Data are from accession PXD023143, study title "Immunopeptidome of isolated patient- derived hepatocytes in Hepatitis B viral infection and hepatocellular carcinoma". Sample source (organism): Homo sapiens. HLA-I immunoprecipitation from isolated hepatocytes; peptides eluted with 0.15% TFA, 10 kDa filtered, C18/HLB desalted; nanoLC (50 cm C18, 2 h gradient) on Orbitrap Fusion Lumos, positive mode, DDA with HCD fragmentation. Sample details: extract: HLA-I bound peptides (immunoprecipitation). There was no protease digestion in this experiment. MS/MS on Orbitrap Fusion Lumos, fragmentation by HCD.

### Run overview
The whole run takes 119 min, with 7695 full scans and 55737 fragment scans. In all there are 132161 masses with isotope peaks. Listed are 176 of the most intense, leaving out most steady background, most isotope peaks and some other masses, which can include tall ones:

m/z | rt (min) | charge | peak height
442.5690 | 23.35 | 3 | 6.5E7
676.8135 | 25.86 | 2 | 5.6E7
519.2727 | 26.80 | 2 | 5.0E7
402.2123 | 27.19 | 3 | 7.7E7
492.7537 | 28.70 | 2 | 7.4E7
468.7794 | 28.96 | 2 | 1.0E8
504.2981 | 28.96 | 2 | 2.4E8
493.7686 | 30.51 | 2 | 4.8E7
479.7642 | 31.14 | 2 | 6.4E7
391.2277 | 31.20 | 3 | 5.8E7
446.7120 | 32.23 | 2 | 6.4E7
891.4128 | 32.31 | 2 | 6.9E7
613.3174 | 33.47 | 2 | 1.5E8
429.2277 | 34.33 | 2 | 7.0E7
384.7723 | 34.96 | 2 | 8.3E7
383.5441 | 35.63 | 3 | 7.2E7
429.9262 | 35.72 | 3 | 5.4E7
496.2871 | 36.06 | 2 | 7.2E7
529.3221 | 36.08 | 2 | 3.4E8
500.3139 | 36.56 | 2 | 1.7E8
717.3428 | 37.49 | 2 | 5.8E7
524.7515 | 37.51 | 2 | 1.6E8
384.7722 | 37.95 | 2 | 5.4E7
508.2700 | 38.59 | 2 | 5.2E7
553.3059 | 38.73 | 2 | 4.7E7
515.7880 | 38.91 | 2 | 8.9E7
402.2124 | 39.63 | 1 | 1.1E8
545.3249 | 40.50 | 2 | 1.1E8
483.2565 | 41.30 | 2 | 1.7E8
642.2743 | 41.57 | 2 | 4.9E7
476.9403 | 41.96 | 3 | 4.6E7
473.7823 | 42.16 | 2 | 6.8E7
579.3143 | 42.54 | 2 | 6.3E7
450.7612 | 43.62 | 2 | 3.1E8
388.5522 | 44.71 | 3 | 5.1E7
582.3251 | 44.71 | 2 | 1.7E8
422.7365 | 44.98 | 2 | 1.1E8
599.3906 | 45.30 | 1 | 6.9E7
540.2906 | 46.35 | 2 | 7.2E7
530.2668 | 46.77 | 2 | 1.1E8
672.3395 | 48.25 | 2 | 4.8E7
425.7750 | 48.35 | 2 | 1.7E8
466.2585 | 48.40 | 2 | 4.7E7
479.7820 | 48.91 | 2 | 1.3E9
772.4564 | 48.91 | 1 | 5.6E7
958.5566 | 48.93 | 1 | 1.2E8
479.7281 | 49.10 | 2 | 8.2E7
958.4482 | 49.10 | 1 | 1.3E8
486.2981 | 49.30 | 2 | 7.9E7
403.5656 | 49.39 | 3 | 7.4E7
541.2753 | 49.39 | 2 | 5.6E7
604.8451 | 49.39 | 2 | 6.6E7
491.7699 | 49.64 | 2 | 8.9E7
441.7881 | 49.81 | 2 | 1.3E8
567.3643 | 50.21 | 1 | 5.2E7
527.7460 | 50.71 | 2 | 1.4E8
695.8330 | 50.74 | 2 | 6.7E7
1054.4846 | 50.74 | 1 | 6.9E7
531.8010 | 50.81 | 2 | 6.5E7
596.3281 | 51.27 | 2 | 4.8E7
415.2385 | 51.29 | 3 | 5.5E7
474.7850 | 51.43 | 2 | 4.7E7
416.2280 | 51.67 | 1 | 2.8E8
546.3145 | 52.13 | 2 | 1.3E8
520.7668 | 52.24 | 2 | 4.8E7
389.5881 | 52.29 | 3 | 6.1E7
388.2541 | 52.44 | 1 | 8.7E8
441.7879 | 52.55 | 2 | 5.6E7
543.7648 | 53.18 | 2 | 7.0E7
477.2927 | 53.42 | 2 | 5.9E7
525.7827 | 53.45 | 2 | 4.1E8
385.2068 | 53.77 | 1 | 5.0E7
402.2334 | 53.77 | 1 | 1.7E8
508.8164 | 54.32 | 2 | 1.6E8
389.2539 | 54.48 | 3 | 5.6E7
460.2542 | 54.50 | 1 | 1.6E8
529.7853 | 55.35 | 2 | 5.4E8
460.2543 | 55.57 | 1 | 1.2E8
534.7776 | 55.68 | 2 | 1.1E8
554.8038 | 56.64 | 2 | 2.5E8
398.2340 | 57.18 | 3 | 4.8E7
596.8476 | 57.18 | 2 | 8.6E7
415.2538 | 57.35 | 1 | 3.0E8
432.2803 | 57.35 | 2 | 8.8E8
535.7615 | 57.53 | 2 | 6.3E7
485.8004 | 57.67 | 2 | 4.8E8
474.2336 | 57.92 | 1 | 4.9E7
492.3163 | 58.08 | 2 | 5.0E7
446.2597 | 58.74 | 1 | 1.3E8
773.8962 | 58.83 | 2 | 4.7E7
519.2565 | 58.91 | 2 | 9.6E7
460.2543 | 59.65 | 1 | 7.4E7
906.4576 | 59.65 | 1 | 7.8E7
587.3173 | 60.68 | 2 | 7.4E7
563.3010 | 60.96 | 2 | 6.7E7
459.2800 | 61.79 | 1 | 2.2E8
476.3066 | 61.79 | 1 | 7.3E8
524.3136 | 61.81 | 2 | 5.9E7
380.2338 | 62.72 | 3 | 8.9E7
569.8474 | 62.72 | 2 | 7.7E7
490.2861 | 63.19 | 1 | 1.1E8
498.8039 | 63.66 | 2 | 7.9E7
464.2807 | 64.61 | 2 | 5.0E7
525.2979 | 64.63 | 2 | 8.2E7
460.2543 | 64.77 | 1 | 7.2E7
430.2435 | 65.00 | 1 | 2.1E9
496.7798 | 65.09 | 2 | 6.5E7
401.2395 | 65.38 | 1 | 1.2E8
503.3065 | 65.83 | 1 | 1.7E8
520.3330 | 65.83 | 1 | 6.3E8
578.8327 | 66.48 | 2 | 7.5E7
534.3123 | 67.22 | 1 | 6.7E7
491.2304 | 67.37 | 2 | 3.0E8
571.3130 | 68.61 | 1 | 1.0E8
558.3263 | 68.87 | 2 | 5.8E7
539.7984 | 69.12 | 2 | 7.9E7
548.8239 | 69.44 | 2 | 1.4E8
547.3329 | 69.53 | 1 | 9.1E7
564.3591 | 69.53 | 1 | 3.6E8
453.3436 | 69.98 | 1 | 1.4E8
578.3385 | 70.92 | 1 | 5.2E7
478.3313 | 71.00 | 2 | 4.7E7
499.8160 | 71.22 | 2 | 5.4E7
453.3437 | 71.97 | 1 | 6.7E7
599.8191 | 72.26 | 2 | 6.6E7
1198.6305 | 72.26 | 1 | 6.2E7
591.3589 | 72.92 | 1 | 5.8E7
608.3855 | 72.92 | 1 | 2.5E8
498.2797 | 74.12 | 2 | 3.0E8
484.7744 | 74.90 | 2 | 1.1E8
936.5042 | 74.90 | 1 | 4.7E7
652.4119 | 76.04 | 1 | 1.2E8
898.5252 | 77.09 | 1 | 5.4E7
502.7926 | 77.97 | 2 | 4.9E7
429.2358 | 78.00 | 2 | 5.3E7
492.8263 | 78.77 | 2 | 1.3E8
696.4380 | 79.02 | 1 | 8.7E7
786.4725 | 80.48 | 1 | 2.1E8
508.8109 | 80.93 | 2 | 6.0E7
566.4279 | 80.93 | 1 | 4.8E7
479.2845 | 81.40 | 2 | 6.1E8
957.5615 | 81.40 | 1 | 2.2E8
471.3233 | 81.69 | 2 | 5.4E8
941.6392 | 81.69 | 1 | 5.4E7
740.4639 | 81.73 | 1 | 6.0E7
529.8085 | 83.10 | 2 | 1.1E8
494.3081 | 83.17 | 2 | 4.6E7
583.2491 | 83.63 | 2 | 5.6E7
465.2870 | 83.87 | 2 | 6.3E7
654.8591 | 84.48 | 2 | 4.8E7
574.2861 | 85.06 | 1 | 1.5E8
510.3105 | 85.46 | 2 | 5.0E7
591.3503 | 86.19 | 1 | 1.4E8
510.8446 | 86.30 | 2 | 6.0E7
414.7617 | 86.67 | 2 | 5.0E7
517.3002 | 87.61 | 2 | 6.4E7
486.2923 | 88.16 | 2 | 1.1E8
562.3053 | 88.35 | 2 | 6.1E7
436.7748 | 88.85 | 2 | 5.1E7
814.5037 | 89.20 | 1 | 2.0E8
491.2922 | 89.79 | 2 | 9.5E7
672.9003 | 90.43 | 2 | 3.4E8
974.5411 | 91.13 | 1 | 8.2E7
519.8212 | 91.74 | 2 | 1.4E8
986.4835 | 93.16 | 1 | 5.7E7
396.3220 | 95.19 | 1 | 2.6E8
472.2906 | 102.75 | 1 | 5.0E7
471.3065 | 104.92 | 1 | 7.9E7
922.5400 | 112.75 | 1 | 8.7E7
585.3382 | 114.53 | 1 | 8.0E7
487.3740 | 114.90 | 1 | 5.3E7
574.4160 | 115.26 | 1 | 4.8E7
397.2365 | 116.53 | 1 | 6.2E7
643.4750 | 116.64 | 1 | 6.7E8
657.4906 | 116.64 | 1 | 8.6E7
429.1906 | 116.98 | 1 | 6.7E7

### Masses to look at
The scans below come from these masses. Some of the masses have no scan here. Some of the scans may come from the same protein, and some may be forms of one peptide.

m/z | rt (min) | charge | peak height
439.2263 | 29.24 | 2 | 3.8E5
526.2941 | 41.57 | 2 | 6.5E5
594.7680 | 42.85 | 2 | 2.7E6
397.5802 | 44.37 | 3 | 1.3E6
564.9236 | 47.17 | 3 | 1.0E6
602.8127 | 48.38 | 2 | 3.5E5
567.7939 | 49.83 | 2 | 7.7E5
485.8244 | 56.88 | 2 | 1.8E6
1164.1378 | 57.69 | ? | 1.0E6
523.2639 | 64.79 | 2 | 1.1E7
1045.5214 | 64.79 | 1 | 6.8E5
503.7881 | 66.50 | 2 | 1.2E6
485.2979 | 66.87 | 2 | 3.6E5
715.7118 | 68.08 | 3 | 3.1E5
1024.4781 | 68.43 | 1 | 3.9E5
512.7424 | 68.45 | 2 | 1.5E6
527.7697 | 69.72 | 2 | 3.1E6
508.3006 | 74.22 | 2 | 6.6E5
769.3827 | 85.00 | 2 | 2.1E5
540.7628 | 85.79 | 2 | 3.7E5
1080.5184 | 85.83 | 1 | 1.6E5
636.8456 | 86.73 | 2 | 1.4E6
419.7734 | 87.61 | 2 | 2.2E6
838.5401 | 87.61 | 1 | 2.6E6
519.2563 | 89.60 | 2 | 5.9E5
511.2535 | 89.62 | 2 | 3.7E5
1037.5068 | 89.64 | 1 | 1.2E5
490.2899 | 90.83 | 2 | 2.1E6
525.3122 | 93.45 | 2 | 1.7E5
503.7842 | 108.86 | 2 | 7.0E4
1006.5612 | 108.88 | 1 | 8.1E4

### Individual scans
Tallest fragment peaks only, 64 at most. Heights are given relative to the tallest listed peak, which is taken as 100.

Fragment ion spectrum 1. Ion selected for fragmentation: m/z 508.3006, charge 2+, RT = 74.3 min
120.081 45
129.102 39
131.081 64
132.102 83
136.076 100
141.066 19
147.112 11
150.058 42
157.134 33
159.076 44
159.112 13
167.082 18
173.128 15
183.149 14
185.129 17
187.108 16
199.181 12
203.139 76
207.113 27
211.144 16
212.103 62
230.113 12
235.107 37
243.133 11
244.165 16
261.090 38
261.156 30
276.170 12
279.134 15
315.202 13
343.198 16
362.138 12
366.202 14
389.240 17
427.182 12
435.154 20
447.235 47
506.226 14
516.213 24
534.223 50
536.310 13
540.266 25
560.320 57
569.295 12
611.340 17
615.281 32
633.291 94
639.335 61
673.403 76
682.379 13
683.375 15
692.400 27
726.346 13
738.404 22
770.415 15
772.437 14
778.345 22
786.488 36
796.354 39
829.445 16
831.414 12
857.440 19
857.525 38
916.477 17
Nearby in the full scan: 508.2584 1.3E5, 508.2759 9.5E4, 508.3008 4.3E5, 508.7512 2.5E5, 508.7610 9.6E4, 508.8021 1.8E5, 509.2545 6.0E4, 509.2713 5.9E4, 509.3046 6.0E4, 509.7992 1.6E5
Interpretation: GTALLLWNK (high)
Source protein: NFAT activation molecule 1 (NFAM1, Q8NET5)
Explained peaks: 129.10 (y_1-18); 131.08 (a_2); 141.07 (b_2-18); 147.11 (y_1); 159.08 (b_2); 212.10 (b_3-18); 230.11 (b_3); 261.16 (y_2); 315.20 (a_4); 343.20 (b_4); 447.24 (y_3); 560.32 (y_4); 673.40 (y_5); 786.49 (y_6); 857.53 (y_7)

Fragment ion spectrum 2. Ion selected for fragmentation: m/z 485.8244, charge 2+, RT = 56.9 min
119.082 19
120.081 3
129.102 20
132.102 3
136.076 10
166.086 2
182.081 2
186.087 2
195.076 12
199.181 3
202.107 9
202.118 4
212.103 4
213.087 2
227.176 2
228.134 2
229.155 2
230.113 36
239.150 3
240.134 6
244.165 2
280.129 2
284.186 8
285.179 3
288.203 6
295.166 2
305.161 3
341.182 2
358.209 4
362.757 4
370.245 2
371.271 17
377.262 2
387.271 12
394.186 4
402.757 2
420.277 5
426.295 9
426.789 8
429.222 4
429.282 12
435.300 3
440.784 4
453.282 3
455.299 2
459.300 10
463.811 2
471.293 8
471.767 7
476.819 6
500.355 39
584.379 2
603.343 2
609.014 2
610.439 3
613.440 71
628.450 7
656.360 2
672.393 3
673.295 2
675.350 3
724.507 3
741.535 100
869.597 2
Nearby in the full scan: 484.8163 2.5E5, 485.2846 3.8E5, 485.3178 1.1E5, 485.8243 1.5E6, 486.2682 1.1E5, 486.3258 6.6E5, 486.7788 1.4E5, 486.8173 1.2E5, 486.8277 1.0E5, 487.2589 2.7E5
Interpretation: TQKLLVRL (high)
Source protein: Phenazine biosynthesis-like domain-containing protein (PBLD, P30039)
Explained peaks: 132.10 (y_1); 199.18 (LL-28 internal); 202.12 (a_2); 212.10 (b_2-18); 213.09 (b_2-17); 227.18 (LL internal); 230.11 (b_2); 288.20 (y_2); 341.18 (b_3-17); 358.21 (b_3); 362.76 (y_6-17(2+)); 370.25 (y_3-17); 371.27 (y_6(2+)); 387.27 (y_3); 420.28 (b_7(2+)); 426.79 (y_7-17(2+)); 435.30 (y_7(2+)); 453.28 (b_4-18); 471.29 (b_4); 476.82 (parent-18(2+)); 500.36 (y_4); 584.38 (b_5); 613.44 (y_5); 724.51 (y_6-17); 741.54 (y_6); 869.60 (y_7)

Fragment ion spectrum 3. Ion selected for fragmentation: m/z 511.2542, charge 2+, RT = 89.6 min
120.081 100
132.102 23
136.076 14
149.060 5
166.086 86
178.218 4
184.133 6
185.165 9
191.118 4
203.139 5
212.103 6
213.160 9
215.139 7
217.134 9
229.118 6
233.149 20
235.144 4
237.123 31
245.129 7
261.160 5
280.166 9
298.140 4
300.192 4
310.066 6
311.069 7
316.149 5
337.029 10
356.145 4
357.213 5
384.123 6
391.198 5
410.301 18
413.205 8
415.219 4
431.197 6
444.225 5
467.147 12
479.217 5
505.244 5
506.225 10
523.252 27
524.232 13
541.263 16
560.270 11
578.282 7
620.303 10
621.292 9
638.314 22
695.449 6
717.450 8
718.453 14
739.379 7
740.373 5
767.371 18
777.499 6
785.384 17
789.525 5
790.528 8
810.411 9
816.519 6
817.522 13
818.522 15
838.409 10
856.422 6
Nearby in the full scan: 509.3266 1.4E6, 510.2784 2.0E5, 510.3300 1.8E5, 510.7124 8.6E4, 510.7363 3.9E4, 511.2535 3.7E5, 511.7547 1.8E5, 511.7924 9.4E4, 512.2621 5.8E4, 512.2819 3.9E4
Interpretation: QPVTDPFAF (high)
Source protein: Protein transport protein Sec16A (SEC16A, O15027)
Explained peaks: 120.08 (imm(F)); 166.09 (y_1); 217.13 (PF-28 internal); 237.12 (y_2); 245.13 (PF internal); 298.14 (VTD-18 internal); 316.15 (VTD internal); 413.21 (PVTD internal); 523.25 (b_5-18); 524.23 (b_5-17); 541.26 (b_5); 620.30 (b_6-18); 621.29 (b_6-17); 638.31 (b_6); 767.37 (b_7-18); 785.38 (b_7); 838.41 (b_8-18); 856.42 (b_8)

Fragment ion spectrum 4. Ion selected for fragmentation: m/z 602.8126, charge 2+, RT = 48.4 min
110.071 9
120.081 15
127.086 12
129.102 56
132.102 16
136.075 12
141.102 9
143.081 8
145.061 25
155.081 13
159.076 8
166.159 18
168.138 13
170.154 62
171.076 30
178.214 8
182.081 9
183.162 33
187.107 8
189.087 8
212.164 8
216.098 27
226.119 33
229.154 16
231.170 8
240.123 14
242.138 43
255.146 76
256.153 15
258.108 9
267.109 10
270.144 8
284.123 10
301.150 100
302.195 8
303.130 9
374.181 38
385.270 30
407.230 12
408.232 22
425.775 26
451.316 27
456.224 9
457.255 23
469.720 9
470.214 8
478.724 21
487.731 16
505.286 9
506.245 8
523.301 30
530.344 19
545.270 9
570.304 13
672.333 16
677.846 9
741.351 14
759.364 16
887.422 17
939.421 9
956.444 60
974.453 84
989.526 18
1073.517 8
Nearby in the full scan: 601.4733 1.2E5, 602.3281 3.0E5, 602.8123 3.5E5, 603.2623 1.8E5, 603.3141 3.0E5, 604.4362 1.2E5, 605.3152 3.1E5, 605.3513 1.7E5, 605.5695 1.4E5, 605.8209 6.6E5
Interpretation: SGASGGKIDNSVL (high)
Source protein: Apoptosis-inducing factor 1, mitochondrial (AIFM1, O95831)
Explained peaks: 132.10 (y_1); 145.06 (b_2); 216.10 (b_3); 231.17 (y_2); 301.15 (NSV internal); 303.13 (b_4); 478.72 (b_11-18(2+)); 487.73 (b_11(2+)); 545.27 (b_7); 887.42 (b_10); 956.44 (b_11-18); 974.45 (b_11); 989.53 (y_10); 1073.52 (b_12)

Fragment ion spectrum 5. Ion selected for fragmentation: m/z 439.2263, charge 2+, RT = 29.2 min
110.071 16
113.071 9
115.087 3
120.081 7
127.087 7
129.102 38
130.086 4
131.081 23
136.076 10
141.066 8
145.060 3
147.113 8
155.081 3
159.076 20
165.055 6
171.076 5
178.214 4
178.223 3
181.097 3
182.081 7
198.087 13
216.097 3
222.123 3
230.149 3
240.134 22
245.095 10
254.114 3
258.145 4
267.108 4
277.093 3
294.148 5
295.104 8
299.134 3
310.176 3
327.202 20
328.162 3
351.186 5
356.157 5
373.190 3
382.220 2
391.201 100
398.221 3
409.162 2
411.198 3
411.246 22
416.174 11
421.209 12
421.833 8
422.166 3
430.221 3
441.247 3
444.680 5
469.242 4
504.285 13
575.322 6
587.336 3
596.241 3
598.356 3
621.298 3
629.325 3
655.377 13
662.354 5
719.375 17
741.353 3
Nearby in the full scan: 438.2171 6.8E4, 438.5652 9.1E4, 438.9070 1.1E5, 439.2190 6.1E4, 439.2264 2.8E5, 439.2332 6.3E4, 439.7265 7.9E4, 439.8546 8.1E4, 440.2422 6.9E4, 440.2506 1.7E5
Interpretation: GTGSAIPM[Oxidation]K (high)
Source protein: Zinc phosphodiesterase ELAC protein 2 (ELAC2, Q9BQ52)
Explained peaks: 129.10 (y_1-18); 130.09 (y_1-17); 131.08 (a_2); 141.07 (b_2-18); 145.06 (GS internal); 147.11 (y_1); 159.08 (b_2); 198.09 (b_3-18); 216.10 (b_3); 230.15 (y_2-64); 245.10 (PM[Oxidation] internal); 294.15 (y_2); 327.20 (y_3-64); 351.19 (y_7-18(2+)); 356.16 (b_5-18); 373.19 (y_3-18); 391.20 (y_3); 430.22 (parent-18(2+)); 469.24 (b_6-18); 504.29 (y_4); 575.32 (y_5); 598.36 (y_6-64); 655.38 (y_7-64); 662.35 (y_6); 719.38 (y_7)

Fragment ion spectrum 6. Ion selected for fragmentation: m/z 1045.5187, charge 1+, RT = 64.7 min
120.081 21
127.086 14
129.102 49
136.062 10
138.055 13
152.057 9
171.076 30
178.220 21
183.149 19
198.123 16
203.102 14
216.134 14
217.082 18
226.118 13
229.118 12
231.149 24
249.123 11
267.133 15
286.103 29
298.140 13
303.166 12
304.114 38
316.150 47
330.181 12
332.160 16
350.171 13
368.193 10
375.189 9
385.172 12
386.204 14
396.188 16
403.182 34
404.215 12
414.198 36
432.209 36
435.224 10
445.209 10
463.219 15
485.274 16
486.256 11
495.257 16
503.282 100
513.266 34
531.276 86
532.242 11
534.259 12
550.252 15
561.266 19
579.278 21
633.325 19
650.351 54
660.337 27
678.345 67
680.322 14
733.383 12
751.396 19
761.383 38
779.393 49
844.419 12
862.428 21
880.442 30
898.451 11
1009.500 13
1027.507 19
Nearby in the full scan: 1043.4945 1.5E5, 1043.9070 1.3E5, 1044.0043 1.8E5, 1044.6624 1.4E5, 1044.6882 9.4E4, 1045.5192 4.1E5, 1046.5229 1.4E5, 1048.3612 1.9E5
Interpretation: KSSEVFTTF (high)
Source protein: Alpha-taxilin (TXLNA, P40222)
Explained peaks: 120.08 (imm(F)); 216.13 (b_2); 249.12 (y_2-18); 267.13 (y_2); 286.10 (SSE-18 internal); 298.14 (SEV-18 internal); 303.17 (b_3); 304.11 (SSE internal); 316.15 (SEV internal); 350.17 (y_3-18); 403.18 (SSEV internal); 404.22 (a_4); 414.20 (b_4-18); 432.21 (b_4); 463.22 (SEVF internal); 503.28 (a_5); 513.27 (b_5-18); 531.28 (b_5); 650.35 (a_6); 660.34 (b_6-18); 678.35 (b_6); 751.40 (a_7); 761.38 (b_7-18); 779.39 (b_7); 862.43 (b_8-18); 880.44 (b_8); 1027.51 (parent-18)

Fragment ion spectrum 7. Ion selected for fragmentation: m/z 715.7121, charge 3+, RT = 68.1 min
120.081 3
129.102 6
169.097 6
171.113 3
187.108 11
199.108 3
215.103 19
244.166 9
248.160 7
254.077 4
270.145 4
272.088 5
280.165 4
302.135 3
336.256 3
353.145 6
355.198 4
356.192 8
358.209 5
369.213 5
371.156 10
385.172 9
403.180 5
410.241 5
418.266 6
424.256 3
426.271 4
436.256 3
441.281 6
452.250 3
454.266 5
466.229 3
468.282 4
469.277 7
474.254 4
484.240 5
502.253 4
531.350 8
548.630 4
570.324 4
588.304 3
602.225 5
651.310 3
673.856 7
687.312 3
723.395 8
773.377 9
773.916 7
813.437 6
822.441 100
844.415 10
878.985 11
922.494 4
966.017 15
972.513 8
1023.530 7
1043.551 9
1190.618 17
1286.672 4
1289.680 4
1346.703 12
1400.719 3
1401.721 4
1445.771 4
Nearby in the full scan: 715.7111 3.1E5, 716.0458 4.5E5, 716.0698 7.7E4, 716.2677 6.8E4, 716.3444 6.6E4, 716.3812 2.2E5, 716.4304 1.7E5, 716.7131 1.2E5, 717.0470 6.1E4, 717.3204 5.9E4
Interpretation: VDSSLPTVGVFAKATAQDNPK (high)
Source protein: Apoptosis-inducing factor 1, mitochondrial (AIFM1, O95831)
Explained peaks: 120.08 (imm(F)); 129.10 (y_1-18); 171.11 (PT-28 internal); 187.11 (a_2); 199.11 (PT internal); 215.10 (b_2); 244.17 (y_2); 302.14 (b_3); 355.20 (PTVG internal); 358.21 (y_3); 371.16 (b_4-18); 403.18 (DSSL internal); 454.27 (PTVGV internal); 474.25 (a_5); 484.24 (b_5-18); 502.25 (b_5); 673.86 (y_13(2+)); 723.40 (y_14(2+)); 773.38 (y_7); 773.92 (y_15(2+)); 813.44 (y_16-18(2+)); 822.44 (y_16(2+)); 844.42 (y_8); 878.99 (y_17(2+)); 922.49 (y_18(2+)); 966.02 (y_19(2+)); 972.51 (y_9); 1023.53 (y_20(2+)); 1043.55 (y_10); 1190.62 (y_11); 1289.68 (y_12); 1346.70 (y_13); 1445.77 (y_14)

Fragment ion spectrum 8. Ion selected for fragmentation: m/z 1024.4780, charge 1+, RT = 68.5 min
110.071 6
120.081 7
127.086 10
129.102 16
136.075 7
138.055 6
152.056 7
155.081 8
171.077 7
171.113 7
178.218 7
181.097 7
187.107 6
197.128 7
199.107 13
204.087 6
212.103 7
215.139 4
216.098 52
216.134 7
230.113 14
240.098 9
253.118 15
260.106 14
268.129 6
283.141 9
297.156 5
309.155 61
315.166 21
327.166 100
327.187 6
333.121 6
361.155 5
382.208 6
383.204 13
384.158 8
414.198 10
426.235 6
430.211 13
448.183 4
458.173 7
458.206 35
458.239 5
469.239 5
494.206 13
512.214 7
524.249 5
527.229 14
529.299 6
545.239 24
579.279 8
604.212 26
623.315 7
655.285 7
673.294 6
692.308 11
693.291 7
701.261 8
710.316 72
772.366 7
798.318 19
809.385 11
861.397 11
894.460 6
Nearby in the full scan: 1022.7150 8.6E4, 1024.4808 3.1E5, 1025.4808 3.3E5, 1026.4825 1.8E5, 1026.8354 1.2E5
Interpretation: SQVPTQMSF (high)
Source protein: Short transient receptor potential channel 4-associated protein (TRPC4AP, Q8TEL6)
Explained peaks: 120.08 (imm(F)); 216.10 (b_2); 253.12 (y_2); 309.16 (PTQ-18 internal); 315.17 (b_3); 327.17 (PTQ internal); 361.16 (TQM internal); 384.16 (y_3); 426.24 (QVPT internal); 448.18 (TQMS internal); 458.21 (PTQM internal); 494.21 (y_4-18); 512.21 (y_4); 545.24 (PTQMS internal); 623.32 (b_6-18); 692.31 (y_6-18); 693.29 (y_6-17); 710.32 (y_6); 772.37 (b_7); 809.39 (y_7)

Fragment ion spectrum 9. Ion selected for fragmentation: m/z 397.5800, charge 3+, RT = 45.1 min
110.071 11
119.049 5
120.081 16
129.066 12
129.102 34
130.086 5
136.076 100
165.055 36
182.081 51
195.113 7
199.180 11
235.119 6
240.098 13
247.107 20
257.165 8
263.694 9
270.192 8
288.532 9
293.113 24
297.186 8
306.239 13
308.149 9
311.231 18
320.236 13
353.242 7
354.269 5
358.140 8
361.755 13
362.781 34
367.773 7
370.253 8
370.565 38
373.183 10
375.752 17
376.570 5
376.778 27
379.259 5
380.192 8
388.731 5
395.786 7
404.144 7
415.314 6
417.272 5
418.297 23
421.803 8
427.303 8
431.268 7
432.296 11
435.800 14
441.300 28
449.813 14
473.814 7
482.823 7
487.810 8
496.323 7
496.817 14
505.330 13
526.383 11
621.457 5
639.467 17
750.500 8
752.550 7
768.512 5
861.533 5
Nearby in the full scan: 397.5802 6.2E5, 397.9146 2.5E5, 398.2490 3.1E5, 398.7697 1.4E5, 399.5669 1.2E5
Interpretation: RLKKLIEQY (high)
Source protein: Alpha-taxilin (TXLNA, P40222)
Explained peaks: 136.08 (imm(Y)); 182.08 (y_1); 263.69 (b_4(2+)); 270.19 (b_2); 293.11 (y_2-17); 311.23 (b_5-18(2+)); 320.24 (b_5(2+)); 367.77 (b_6-18(2+)); 376.78 (b_6(2+)); 432.30 (b_7-18(2+)); 441.30 (b_7(2+)); 496.32 (b_8-18(2+)); 496.82 (b_8-17(2+)); 505.33 (b_8(2+)); 526.38 (b_4); 621.46 (b_5-18); 639.47 (b_5); 752.55 (b_6)

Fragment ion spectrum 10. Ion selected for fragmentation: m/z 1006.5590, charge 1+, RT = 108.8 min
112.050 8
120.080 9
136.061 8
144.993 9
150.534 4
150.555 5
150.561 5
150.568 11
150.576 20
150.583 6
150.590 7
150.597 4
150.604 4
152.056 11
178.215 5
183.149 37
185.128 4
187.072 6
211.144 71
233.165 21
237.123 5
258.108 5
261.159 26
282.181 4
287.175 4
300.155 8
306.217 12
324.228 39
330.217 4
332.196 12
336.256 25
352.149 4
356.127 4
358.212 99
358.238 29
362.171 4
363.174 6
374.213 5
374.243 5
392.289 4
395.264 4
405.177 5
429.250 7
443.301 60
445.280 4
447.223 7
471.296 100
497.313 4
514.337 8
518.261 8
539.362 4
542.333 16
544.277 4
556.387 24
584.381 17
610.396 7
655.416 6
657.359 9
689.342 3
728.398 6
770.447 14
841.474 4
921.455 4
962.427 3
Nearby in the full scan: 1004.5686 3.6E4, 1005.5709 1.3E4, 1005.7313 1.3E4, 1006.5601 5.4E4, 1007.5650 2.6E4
Interpretation: LPIFIADAF (fairly high)
Source protein: Phenazine biosynthesis-like domain-containing protein (PBLD, P30039)
Explained peaks: 120.08 (imm(F)); 183.15 (a_2); 211.14 (b_2); 237.12 (y_2); 258.11 (ADA internal); 300.16 (IAD internal); 324.23 (b_3); 332.20 (FIA internal); 352.15 (y_3); 358.21 (PIF internal); 374.24 (IFI internal); 405.18 (y_4-18); 443.30 (a_4); 445.28 (IFIA internal); 447.22 (FIAD internal); 471.30 (b_4); 518.26 (y_5-18); 542.33 (PIFIA internal); 556.39 (a_5); 584.38 (b_5); 655.42 (b_6); 657.36 (PIFIAD internal); 770.45 (b_7); 841.47 (b_8)

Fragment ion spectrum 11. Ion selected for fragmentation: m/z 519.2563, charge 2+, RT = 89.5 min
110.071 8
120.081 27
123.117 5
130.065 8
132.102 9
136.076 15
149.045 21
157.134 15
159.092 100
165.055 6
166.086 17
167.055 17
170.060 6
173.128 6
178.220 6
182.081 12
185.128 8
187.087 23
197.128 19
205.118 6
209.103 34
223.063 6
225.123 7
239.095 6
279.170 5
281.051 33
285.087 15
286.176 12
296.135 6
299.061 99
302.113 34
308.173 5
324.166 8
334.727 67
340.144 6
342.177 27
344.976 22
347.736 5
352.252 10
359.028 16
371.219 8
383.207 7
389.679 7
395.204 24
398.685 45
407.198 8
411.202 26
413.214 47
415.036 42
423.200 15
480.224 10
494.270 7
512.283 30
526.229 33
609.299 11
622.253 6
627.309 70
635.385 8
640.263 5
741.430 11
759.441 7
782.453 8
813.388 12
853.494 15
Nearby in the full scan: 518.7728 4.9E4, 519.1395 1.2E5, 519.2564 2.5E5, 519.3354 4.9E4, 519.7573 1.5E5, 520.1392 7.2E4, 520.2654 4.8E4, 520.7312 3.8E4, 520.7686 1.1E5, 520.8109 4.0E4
Interpretation: [Gln->pyro-Glu]-QLWDVAHSV (high)
Source protein: Glycogen [starch] synthase, liver (GYS2, P54840)
Explained peaks: 110.07 (imm(H)); 159.09 (imm(W)); 197.13 (a_2); 205.12 (y_2); 225.12 (b_2); 296.14 (AHS internal); 308.17 (VAH internal); 324.17 (y_3-18); 342.18 (y_3); 383.21 (a_3); 395.20 (y_4-18); 407.20 (y_7(2+)); 411.20 (b_3); 413.21 (y_4); 423.20 (DVAH internal); 494.27 (y_5-18); 512.28 (y_5); 526.23 (b_4); 609.30 (y_6-18); 627.31 (y_6); 813.39 (y_7)

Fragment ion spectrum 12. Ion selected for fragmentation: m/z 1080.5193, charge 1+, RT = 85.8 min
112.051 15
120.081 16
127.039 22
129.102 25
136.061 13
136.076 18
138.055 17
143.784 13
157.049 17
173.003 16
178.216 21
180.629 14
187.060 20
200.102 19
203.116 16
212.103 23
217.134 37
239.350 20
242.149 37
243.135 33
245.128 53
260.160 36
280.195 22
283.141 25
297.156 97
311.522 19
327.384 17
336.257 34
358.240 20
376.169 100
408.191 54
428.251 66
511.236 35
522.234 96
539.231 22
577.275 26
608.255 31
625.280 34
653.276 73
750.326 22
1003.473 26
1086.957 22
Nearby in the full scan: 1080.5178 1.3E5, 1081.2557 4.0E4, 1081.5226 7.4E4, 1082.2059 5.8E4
Interpretation: MPFYNPAQL (high)
Source protein: Protein transport protein Sec16A (SEC16A, O15027)
Explained peaks: 120.08 (imm(F)); 136.08 (imm(Y)); 242.15 (y_2-18); 260.16 (y_2); 283.14 (NPA internal); 297.16 (PAQ internal); 376.17 (b_3); 408.19 (PFY internal); 428.25 (y_4); 511.24 (a_4); 522.23 (PFYN internal); 539.23 (b_4); 625.28 (a_5); 653.28 (b_5); 750.33 (b_6)

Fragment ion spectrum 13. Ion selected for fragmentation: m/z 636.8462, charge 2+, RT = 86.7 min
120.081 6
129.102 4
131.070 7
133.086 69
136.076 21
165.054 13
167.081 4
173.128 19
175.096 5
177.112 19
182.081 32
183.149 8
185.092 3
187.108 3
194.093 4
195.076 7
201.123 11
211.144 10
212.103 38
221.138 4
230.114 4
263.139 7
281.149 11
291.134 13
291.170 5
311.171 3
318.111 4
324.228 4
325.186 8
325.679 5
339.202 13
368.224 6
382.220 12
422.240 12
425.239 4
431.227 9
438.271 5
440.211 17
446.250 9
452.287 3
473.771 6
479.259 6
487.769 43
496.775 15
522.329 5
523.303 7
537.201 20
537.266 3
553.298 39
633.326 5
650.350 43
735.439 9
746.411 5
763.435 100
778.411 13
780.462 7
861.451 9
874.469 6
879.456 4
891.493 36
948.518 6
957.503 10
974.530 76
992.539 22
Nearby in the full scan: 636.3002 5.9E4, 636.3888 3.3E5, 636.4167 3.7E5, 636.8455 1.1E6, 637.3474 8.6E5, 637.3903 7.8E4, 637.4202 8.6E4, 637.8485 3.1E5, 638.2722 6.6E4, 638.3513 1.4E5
Interpretation: LPINDPLQTVY (fairly high)
Source protein: Protein transport protein Sec16A (SEC16A, O15027)
Explained peaks: 136.08 (imm(Y)); 173.13 (TV-28 internal); 182.08 (y_1); 183.15 (a_2); 201.12 (TV internal); 211.14 (b_2); 212.10 (QT-18 internal); 230.11 (QT internal); 263.14 (y_2-18); 281.15 (y_2); 324.23 (b_3); 325.19 (PIN internal); 339.20 (PLQ internal); 438.27 (b_4); 440.21 (PIND internal); 537.27 (PINDP internal); 553.30 (b_5); 633.33 (b_6-17); 650.35 (b_6); 735.44 (a_7); 746.41 (b_7-17); 763.44 (b_7); 874.47 (b_8-17); 891.49 (b_8); 974.53 (b_9-18); 992.54 (b_9)

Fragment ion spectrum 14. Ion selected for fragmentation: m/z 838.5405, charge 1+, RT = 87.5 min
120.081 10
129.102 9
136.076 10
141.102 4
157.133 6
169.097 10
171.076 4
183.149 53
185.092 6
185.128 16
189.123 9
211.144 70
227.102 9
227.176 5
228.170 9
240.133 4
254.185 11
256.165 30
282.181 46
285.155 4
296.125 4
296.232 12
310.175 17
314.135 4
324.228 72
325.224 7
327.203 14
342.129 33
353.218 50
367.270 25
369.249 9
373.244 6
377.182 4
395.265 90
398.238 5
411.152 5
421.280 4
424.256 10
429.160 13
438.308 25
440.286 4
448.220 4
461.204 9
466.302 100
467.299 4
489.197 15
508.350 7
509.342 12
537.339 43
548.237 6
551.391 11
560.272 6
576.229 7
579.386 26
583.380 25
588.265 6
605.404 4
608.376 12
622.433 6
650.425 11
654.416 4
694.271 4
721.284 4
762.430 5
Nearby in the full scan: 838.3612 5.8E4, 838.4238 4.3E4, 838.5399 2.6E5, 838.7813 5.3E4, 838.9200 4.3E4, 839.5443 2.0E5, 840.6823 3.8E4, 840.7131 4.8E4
Interpretation: AIAPIIAAV (high)
Source protein: Zinc phosphodiesterase ELAC protein 2 (ELAC2, Q9BQ52)
Explained peaks: 157.13 (a_2); 185.13 (b_2); 189.12 (y_2); 228.17 (a_3); 256.17 (b_3); 282.18 (IAP internal); 324.23 (PII internal); 325.22 (a_4); 353.22 (b_4); 369.25 (IIAA internal); 373.24 (y_4); 395.27 (IAPI internal); 438.31 (a_5); 466.30 (b_5); 551.39 (a_6); 579.39 (b_6); 583.38 (y_6); 650.43 (b_7); 654.42 (y_7)

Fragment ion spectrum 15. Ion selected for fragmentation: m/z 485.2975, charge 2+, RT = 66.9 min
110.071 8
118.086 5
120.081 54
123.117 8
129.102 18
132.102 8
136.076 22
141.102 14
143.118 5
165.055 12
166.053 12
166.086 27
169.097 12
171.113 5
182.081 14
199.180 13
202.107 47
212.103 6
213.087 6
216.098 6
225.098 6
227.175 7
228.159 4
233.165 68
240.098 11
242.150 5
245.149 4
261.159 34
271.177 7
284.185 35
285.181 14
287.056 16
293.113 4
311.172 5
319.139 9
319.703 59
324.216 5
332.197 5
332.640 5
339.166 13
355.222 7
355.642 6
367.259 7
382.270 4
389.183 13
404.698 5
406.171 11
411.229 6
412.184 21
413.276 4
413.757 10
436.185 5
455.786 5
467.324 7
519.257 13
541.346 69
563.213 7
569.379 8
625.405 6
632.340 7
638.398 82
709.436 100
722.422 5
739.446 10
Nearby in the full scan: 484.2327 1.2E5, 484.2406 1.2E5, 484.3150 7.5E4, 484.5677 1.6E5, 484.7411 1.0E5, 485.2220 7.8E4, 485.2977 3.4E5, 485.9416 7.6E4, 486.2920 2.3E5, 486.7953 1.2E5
Interpretation: FIAPPGRVL (high)
Source protein: Histone-lysine N-methyltransferase 2C (KMT2C, Q8NEZ4)
Explained peaks: 120.08 (imm(F)); 132.10 (y_1); 141.10 (AP-28 internal); 169.10 (AP internal); 233.17 (a_2); 261.16 (b_2); 271.18 (y_5(2+)); 319.70 (y_6(2+)); 332.20 (b_3); 355.22 (y_7(2+)); 541.35 (y_5); 638.40 (y_6); 709.44 (y_7)

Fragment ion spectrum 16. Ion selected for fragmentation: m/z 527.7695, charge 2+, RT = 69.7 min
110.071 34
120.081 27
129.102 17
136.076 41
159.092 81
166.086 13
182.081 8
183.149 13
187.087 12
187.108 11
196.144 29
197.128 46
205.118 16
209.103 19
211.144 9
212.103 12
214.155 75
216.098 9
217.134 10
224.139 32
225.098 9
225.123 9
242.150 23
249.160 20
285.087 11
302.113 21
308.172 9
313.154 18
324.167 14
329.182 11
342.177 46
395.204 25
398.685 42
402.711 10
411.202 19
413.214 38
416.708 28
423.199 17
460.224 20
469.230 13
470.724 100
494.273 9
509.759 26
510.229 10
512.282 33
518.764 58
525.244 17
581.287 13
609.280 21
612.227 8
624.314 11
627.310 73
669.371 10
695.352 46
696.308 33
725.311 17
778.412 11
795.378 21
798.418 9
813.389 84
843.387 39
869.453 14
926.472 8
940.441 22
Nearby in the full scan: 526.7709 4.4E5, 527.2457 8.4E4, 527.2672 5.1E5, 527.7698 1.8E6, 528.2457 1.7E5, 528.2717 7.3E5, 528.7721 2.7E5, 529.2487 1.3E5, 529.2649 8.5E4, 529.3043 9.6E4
Relative to scan 11, this peptide measures about 17.03 Da heavier. Shared peaks include that scan's y_2, y_3, y_4, y_5, y_6 and y_7. Moved by the same mass: scan 11's b_2 to 242.15.
Interpretation: QLWDVAHSV (high)
Source protein: Glycogen [starch] synthase, liver (GYS2, P54840)
Explained peaks: 110.07 (imm(H)); 159.09 (imm(W)); 187.11 (y_2-18); 205.12 (y_2); 209.10 (AH internal); 214.16 (a_2); 224.14 (b_2-18); 225.10 (HS internal); 225.12 (b_2-17); 242.15 (b_2); 302.11 (WD internal); 308.17 (VAH internal); 324.17 (y_3-18); 342.18 (y_3); 395.20 (y_4-18); 411.20 (b_3-17); 413.21 (y_4); 416.71 (b_7-18(2+)); 423.20 (DVAH internal); 460.22 (b_8-18(2+)); 469.23 (b_8(2+)); 494.27 (y_5-18); 512.28 (y_5); 518.76 (parent-18(2+)); 525.24 (b_4-18); 624.31 (b_5-18); 627.31 (y_6); 695.35 (b_6-18); 795.38 (y_7-18); 813.39 (y_7); 926.47 (y_8)

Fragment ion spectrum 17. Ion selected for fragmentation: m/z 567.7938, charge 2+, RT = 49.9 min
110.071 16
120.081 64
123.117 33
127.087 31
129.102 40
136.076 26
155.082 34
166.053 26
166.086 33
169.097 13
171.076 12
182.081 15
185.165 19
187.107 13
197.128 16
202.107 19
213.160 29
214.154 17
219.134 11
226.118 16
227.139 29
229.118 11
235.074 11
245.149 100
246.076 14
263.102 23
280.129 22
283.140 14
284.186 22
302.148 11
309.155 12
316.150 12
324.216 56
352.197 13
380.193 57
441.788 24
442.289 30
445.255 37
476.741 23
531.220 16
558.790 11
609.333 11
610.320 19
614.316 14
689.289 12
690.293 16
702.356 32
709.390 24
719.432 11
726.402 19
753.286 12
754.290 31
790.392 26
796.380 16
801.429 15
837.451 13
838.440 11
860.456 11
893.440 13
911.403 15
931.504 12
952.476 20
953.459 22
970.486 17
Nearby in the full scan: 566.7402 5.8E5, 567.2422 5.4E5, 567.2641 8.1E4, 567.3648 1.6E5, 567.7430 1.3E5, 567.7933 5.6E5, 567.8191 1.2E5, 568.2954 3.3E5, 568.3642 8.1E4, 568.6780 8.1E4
Interpretation: QIKQEVENF (high)
Source protein: La-related protein 1 (LARP1, Q6PKG0)
Explained peaks: 120.08 (imm(F)); 166.09 (y_1); 214.15 (a_2); 263.10 (y_2-17); 280.13 (y_2); 476.74 (b_8-17(2+)); 558.79 (parent-18(2+)); 609.33 (b_5-18); 610.32 (b_5-17); 709.39 (b_6-17); 726.40 (b_6); 837.45 (b_7-18); 838.44 (b_7-17); 893.44 (y_7); 952.48 (b_8-17)

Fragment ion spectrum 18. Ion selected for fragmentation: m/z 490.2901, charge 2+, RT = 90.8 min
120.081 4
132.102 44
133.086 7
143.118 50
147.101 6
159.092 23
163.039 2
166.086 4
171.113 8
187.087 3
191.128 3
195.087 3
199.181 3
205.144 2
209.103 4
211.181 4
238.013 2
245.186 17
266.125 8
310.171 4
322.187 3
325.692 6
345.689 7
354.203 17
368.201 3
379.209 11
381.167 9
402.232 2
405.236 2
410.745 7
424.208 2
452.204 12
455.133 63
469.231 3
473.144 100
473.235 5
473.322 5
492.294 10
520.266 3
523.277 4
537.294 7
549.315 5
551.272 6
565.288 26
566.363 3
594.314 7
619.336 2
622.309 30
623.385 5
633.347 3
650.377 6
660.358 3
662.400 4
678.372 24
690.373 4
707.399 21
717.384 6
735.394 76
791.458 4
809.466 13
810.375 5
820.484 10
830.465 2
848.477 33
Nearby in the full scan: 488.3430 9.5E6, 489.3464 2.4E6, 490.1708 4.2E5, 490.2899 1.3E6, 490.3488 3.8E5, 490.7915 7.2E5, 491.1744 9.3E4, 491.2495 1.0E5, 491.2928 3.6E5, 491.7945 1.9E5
Interpretation: GLWGHALLL (high)
Source protein: Protein transport protein Sec16A (SEC16A, O15027)
Explained peaks: 132.10 (y_1); 143.12 (a_2); 159.09 (imm(W)); 171.11 (b_2); 195.09 (GH internal); 209.10 (HA internal); 245.19 (y_2); 266.13 (GHA internal); 322.19 (HAL internal); 368.20 (b_7(2+)); 379.21 (GHAL internal); 381.17 (WGH internal); 405.24 (y_7(2+)); 452.20 (WGHA internal); 523.28 (a_5); 551.27 (b_5); 566.36 (y_5); 594.31 (a_6); 622.31 (b_6); 623.39 (y_6); 707.40 (a_7); 717.38 (b_7-18); 735.39 (b_7); 809.47 (y_7); 820.48 (a_8); 830.47 (b_8-18); 848.48 (b_8)

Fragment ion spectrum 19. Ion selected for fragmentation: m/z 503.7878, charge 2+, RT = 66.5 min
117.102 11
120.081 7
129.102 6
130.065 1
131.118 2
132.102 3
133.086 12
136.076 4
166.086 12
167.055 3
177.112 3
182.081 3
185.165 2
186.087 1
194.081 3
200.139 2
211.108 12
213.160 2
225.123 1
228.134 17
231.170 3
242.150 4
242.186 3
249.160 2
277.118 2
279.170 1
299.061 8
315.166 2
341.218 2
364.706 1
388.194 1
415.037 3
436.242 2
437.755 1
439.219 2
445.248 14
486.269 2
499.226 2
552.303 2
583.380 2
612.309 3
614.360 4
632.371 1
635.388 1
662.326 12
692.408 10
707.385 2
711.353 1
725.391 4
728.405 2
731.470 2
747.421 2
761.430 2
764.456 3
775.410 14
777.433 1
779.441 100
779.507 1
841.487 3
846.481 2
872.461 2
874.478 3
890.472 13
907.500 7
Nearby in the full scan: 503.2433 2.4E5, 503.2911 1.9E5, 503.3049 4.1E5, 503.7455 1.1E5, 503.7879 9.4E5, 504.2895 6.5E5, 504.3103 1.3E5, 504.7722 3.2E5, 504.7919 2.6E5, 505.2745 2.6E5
Interpretation: VQSGSRLLF (high)
Source protein: Multifunctional procollagen lysine hydroxylase and glycosyltransferase LH3 (PLOD3, O60568)
Explained peaks: 120.08 (imm(F)); 166.09 (y_1); 200.14 (a_2); 211.11 (b_2-17); 228.13 (b_2); 279.17 (y_2); 315.17 (b_3); 364.71 (b_7(2+)); 388.19 (SGSR internal); 445.25 (y_8-18(2+)); 635.39 (y_5); 692.41 (y_6); 728.41 (b_7); 761.43 (y_7-18); 779.44 (y_7); 841.49 (b_8); 890.47 (y_8-17); 907.50 (y_8)

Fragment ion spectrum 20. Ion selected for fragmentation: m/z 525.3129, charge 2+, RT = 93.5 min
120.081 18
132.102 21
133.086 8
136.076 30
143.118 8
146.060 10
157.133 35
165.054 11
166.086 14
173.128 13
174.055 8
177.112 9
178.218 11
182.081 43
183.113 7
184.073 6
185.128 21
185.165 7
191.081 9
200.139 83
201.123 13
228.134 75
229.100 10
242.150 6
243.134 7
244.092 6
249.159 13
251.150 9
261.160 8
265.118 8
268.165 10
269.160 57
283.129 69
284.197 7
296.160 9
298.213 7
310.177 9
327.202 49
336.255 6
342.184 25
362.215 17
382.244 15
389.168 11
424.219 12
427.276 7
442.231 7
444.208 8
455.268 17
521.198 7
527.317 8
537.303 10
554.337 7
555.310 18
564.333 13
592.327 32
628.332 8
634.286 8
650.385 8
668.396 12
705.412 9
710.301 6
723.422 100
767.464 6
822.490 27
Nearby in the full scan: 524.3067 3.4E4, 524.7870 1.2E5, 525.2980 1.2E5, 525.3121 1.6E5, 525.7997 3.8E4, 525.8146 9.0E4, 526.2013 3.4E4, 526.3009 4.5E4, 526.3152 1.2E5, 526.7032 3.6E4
Interpretation: NLVPMIIHL (high)
Source protein: Importin subunit alpha-3 (KPNA4, O00629)
Explained peaks: 132.10 (y_1); 200.14 (a_2); 228.13 (b_2); 251.15 (y_2-18); 269.16 (y_2); 310.18 (b_3-17); 327.20 (b_3); 342.18 (PMI internal); 362.22 (y_6(2+)); 382.24 (y_3); 455.27 (PMII internal); 592.33 (PMIIH internal); 723.42 (y_6); 822.49 (y_7)

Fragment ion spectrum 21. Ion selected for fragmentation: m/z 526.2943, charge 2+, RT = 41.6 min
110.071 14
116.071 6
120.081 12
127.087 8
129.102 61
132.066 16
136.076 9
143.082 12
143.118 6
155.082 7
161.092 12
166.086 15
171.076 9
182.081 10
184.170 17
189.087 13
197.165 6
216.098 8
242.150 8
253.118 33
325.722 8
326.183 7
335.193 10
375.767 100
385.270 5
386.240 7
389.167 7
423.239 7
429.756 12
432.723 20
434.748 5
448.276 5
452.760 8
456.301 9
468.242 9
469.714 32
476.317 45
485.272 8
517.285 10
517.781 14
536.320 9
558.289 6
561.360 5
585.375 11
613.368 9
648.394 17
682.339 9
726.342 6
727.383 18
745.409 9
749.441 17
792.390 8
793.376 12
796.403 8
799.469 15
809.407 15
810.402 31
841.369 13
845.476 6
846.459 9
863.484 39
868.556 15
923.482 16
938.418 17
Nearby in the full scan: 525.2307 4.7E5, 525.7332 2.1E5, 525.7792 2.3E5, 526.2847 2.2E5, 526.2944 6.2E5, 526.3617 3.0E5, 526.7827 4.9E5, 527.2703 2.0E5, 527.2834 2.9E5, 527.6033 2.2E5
Interpretation: KIQDKSVSF (high)
Source protein: Elongator complex protein 6 (ELP6, Q0PNE2)
Explained peaks: 120.08 (imm(F)); 166.09 (y_1); 253.12 (y_2); 434.75 (b_8-18(2+)); 468.24 (b_4-17); 485.27 (b_4); 517.29 (parent-18(2+)); 517.78 (parent-17(2+)); 585.38 (a_5); 613.37 (b_5); 682.34 (y_6); 792.39 (y_7-18); 793.38 (y_7-17); 799.47 (b_7); 810.40 (y_7); 923.48 (y_8)

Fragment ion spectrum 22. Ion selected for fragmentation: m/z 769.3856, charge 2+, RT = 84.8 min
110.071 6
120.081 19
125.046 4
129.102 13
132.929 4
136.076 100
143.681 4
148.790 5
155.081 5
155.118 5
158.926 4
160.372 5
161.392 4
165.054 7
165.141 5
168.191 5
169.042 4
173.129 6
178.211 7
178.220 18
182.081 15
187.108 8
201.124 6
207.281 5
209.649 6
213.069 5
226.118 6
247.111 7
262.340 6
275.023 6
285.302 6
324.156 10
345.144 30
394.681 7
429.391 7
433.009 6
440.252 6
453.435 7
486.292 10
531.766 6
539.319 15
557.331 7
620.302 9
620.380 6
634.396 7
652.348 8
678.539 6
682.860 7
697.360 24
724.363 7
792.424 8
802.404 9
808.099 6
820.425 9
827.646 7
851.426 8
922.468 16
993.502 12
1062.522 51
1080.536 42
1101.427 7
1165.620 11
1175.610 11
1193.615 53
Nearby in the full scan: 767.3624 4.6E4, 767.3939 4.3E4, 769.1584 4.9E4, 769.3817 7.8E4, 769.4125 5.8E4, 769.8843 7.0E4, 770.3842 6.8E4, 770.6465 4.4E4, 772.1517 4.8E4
Interpretation: LPYPPEPGAASLYY (high)
Source protein: Protein transport protein Sec16A (SEC16A, O15027)
Explained peaks: 136.08 (imm(Y)); 155.08 (PG internal); 173.13 (SL-28 internal); 182.08 (y_1); 201.12 (SL internal); 226.12 (PGA internal); 324.16 (PPE internal); 345.14 (y_2); 697.36 (b_6); 851.43 (b_8); 922.47 (b_9); 993.50 (b_10); 1062.52 (b_11-18); 1080.54 (b_11); 1165.62 (a_12); 1175.61 (b_12-18); 1193.62 (b_12)

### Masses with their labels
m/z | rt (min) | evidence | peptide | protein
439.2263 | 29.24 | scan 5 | GTGSAIPM[Oxidation]K | ELAC2
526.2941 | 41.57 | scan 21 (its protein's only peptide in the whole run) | KIQDKSVSF | ELP6 (rests on one peptide)
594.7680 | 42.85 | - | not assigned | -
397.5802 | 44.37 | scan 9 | RLKKLIEQY | TXLNA
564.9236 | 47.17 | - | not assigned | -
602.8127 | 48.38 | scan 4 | SGASGGKIDNSVL | AIFM1
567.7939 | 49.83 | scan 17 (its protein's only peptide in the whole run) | QIKQEVENF | LARP1 (rests on one peptide)
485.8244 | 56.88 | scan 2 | TQKLLVRL | PBLD
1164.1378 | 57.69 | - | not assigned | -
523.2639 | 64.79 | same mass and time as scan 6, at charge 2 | KSSEVFTTF | TXLNA
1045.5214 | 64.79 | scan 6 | KSSEVFTTF | TXLNA
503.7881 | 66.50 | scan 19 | VQSGSRLLF | PLOD3
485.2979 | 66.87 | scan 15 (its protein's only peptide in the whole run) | FIAPPGRVL | KMT2C (rests on one peptide)
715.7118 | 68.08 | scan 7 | VDSSLPTVGVFAKATAQDNPK | AIFM1
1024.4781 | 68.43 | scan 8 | SQVPTQMSF | TRPC4AP
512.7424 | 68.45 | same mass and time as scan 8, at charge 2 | SQVPTQMSF | TRPC4AP
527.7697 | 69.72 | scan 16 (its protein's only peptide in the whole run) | QLWDVAHSV | GYS2 (rests on one peptide)
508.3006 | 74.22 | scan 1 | GTALLLWNK | NFAM1
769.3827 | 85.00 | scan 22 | LPYPPEPGAASLYY | SEC16A
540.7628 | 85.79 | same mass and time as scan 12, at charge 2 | MPFYNPAQL | SEC16A
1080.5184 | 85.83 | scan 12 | MPFYNPAQL | SEC16A
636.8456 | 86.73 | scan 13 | LPINDPLQTVY | SEC16A
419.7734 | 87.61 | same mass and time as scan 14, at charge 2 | AIAPIIAAV | ELAC2
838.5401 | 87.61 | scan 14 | AIAPIIAAV | ELAC2
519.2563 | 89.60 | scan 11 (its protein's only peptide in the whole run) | [Gln->pyro-Glu]-QLWDVAHSV | GYS2 (rests on one peptide)
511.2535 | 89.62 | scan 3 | QPVTDPFAF | SEC16A
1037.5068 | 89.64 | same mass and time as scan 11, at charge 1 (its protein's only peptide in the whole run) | [Gln->pyro-Glu]-QLWDVAHSV | GYS2 (rests on one peptide)
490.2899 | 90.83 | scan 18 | GLWGHALLL | SEC16A
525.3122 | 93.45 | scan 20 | NLVPMIIHL | KPNA4
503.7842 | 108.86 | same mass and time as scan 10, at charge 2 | LPIFIADAF | PBLD
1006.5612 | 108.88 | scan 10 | LPIFIADAF | PBLD

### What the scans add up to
- Scans 2 and 10: 2 peptides of Phenazine biosynthesis-like domain-containing protein (PBLD, P30039). These scans cover residues 3-11 and 158-165 of its 288 residues.
- Scans 3, 12, 13, 18 and 22: 5 peptides of Protein transport protein Sec16A (SEC16A, O15027). These scans cover residues 49-57, 1175-1188, 1641-1649, 1669-1679 and 2325-2333 of its 2357 residues.
- Scans 4 and 7: 2 peptides of Apoptosis-inducing factor 1, mitochondrial (AIFM1, O95831). These scans cover residues 57-69 and 498-518 of its 613 residues.
- Scans 5 and 14: 2 peptides of Zinc phosphodiesterase ELAC protein 2 (ELAC2, Q9BQ52). These scans cover residues 270-278 and 487-495 of its 826 residues.
- Scans 6 and 9: 2 peptides of Alpha-taxilin (TXLNA, P40222). These scans cover residues 308-316 and 403-411 of its 546 residues.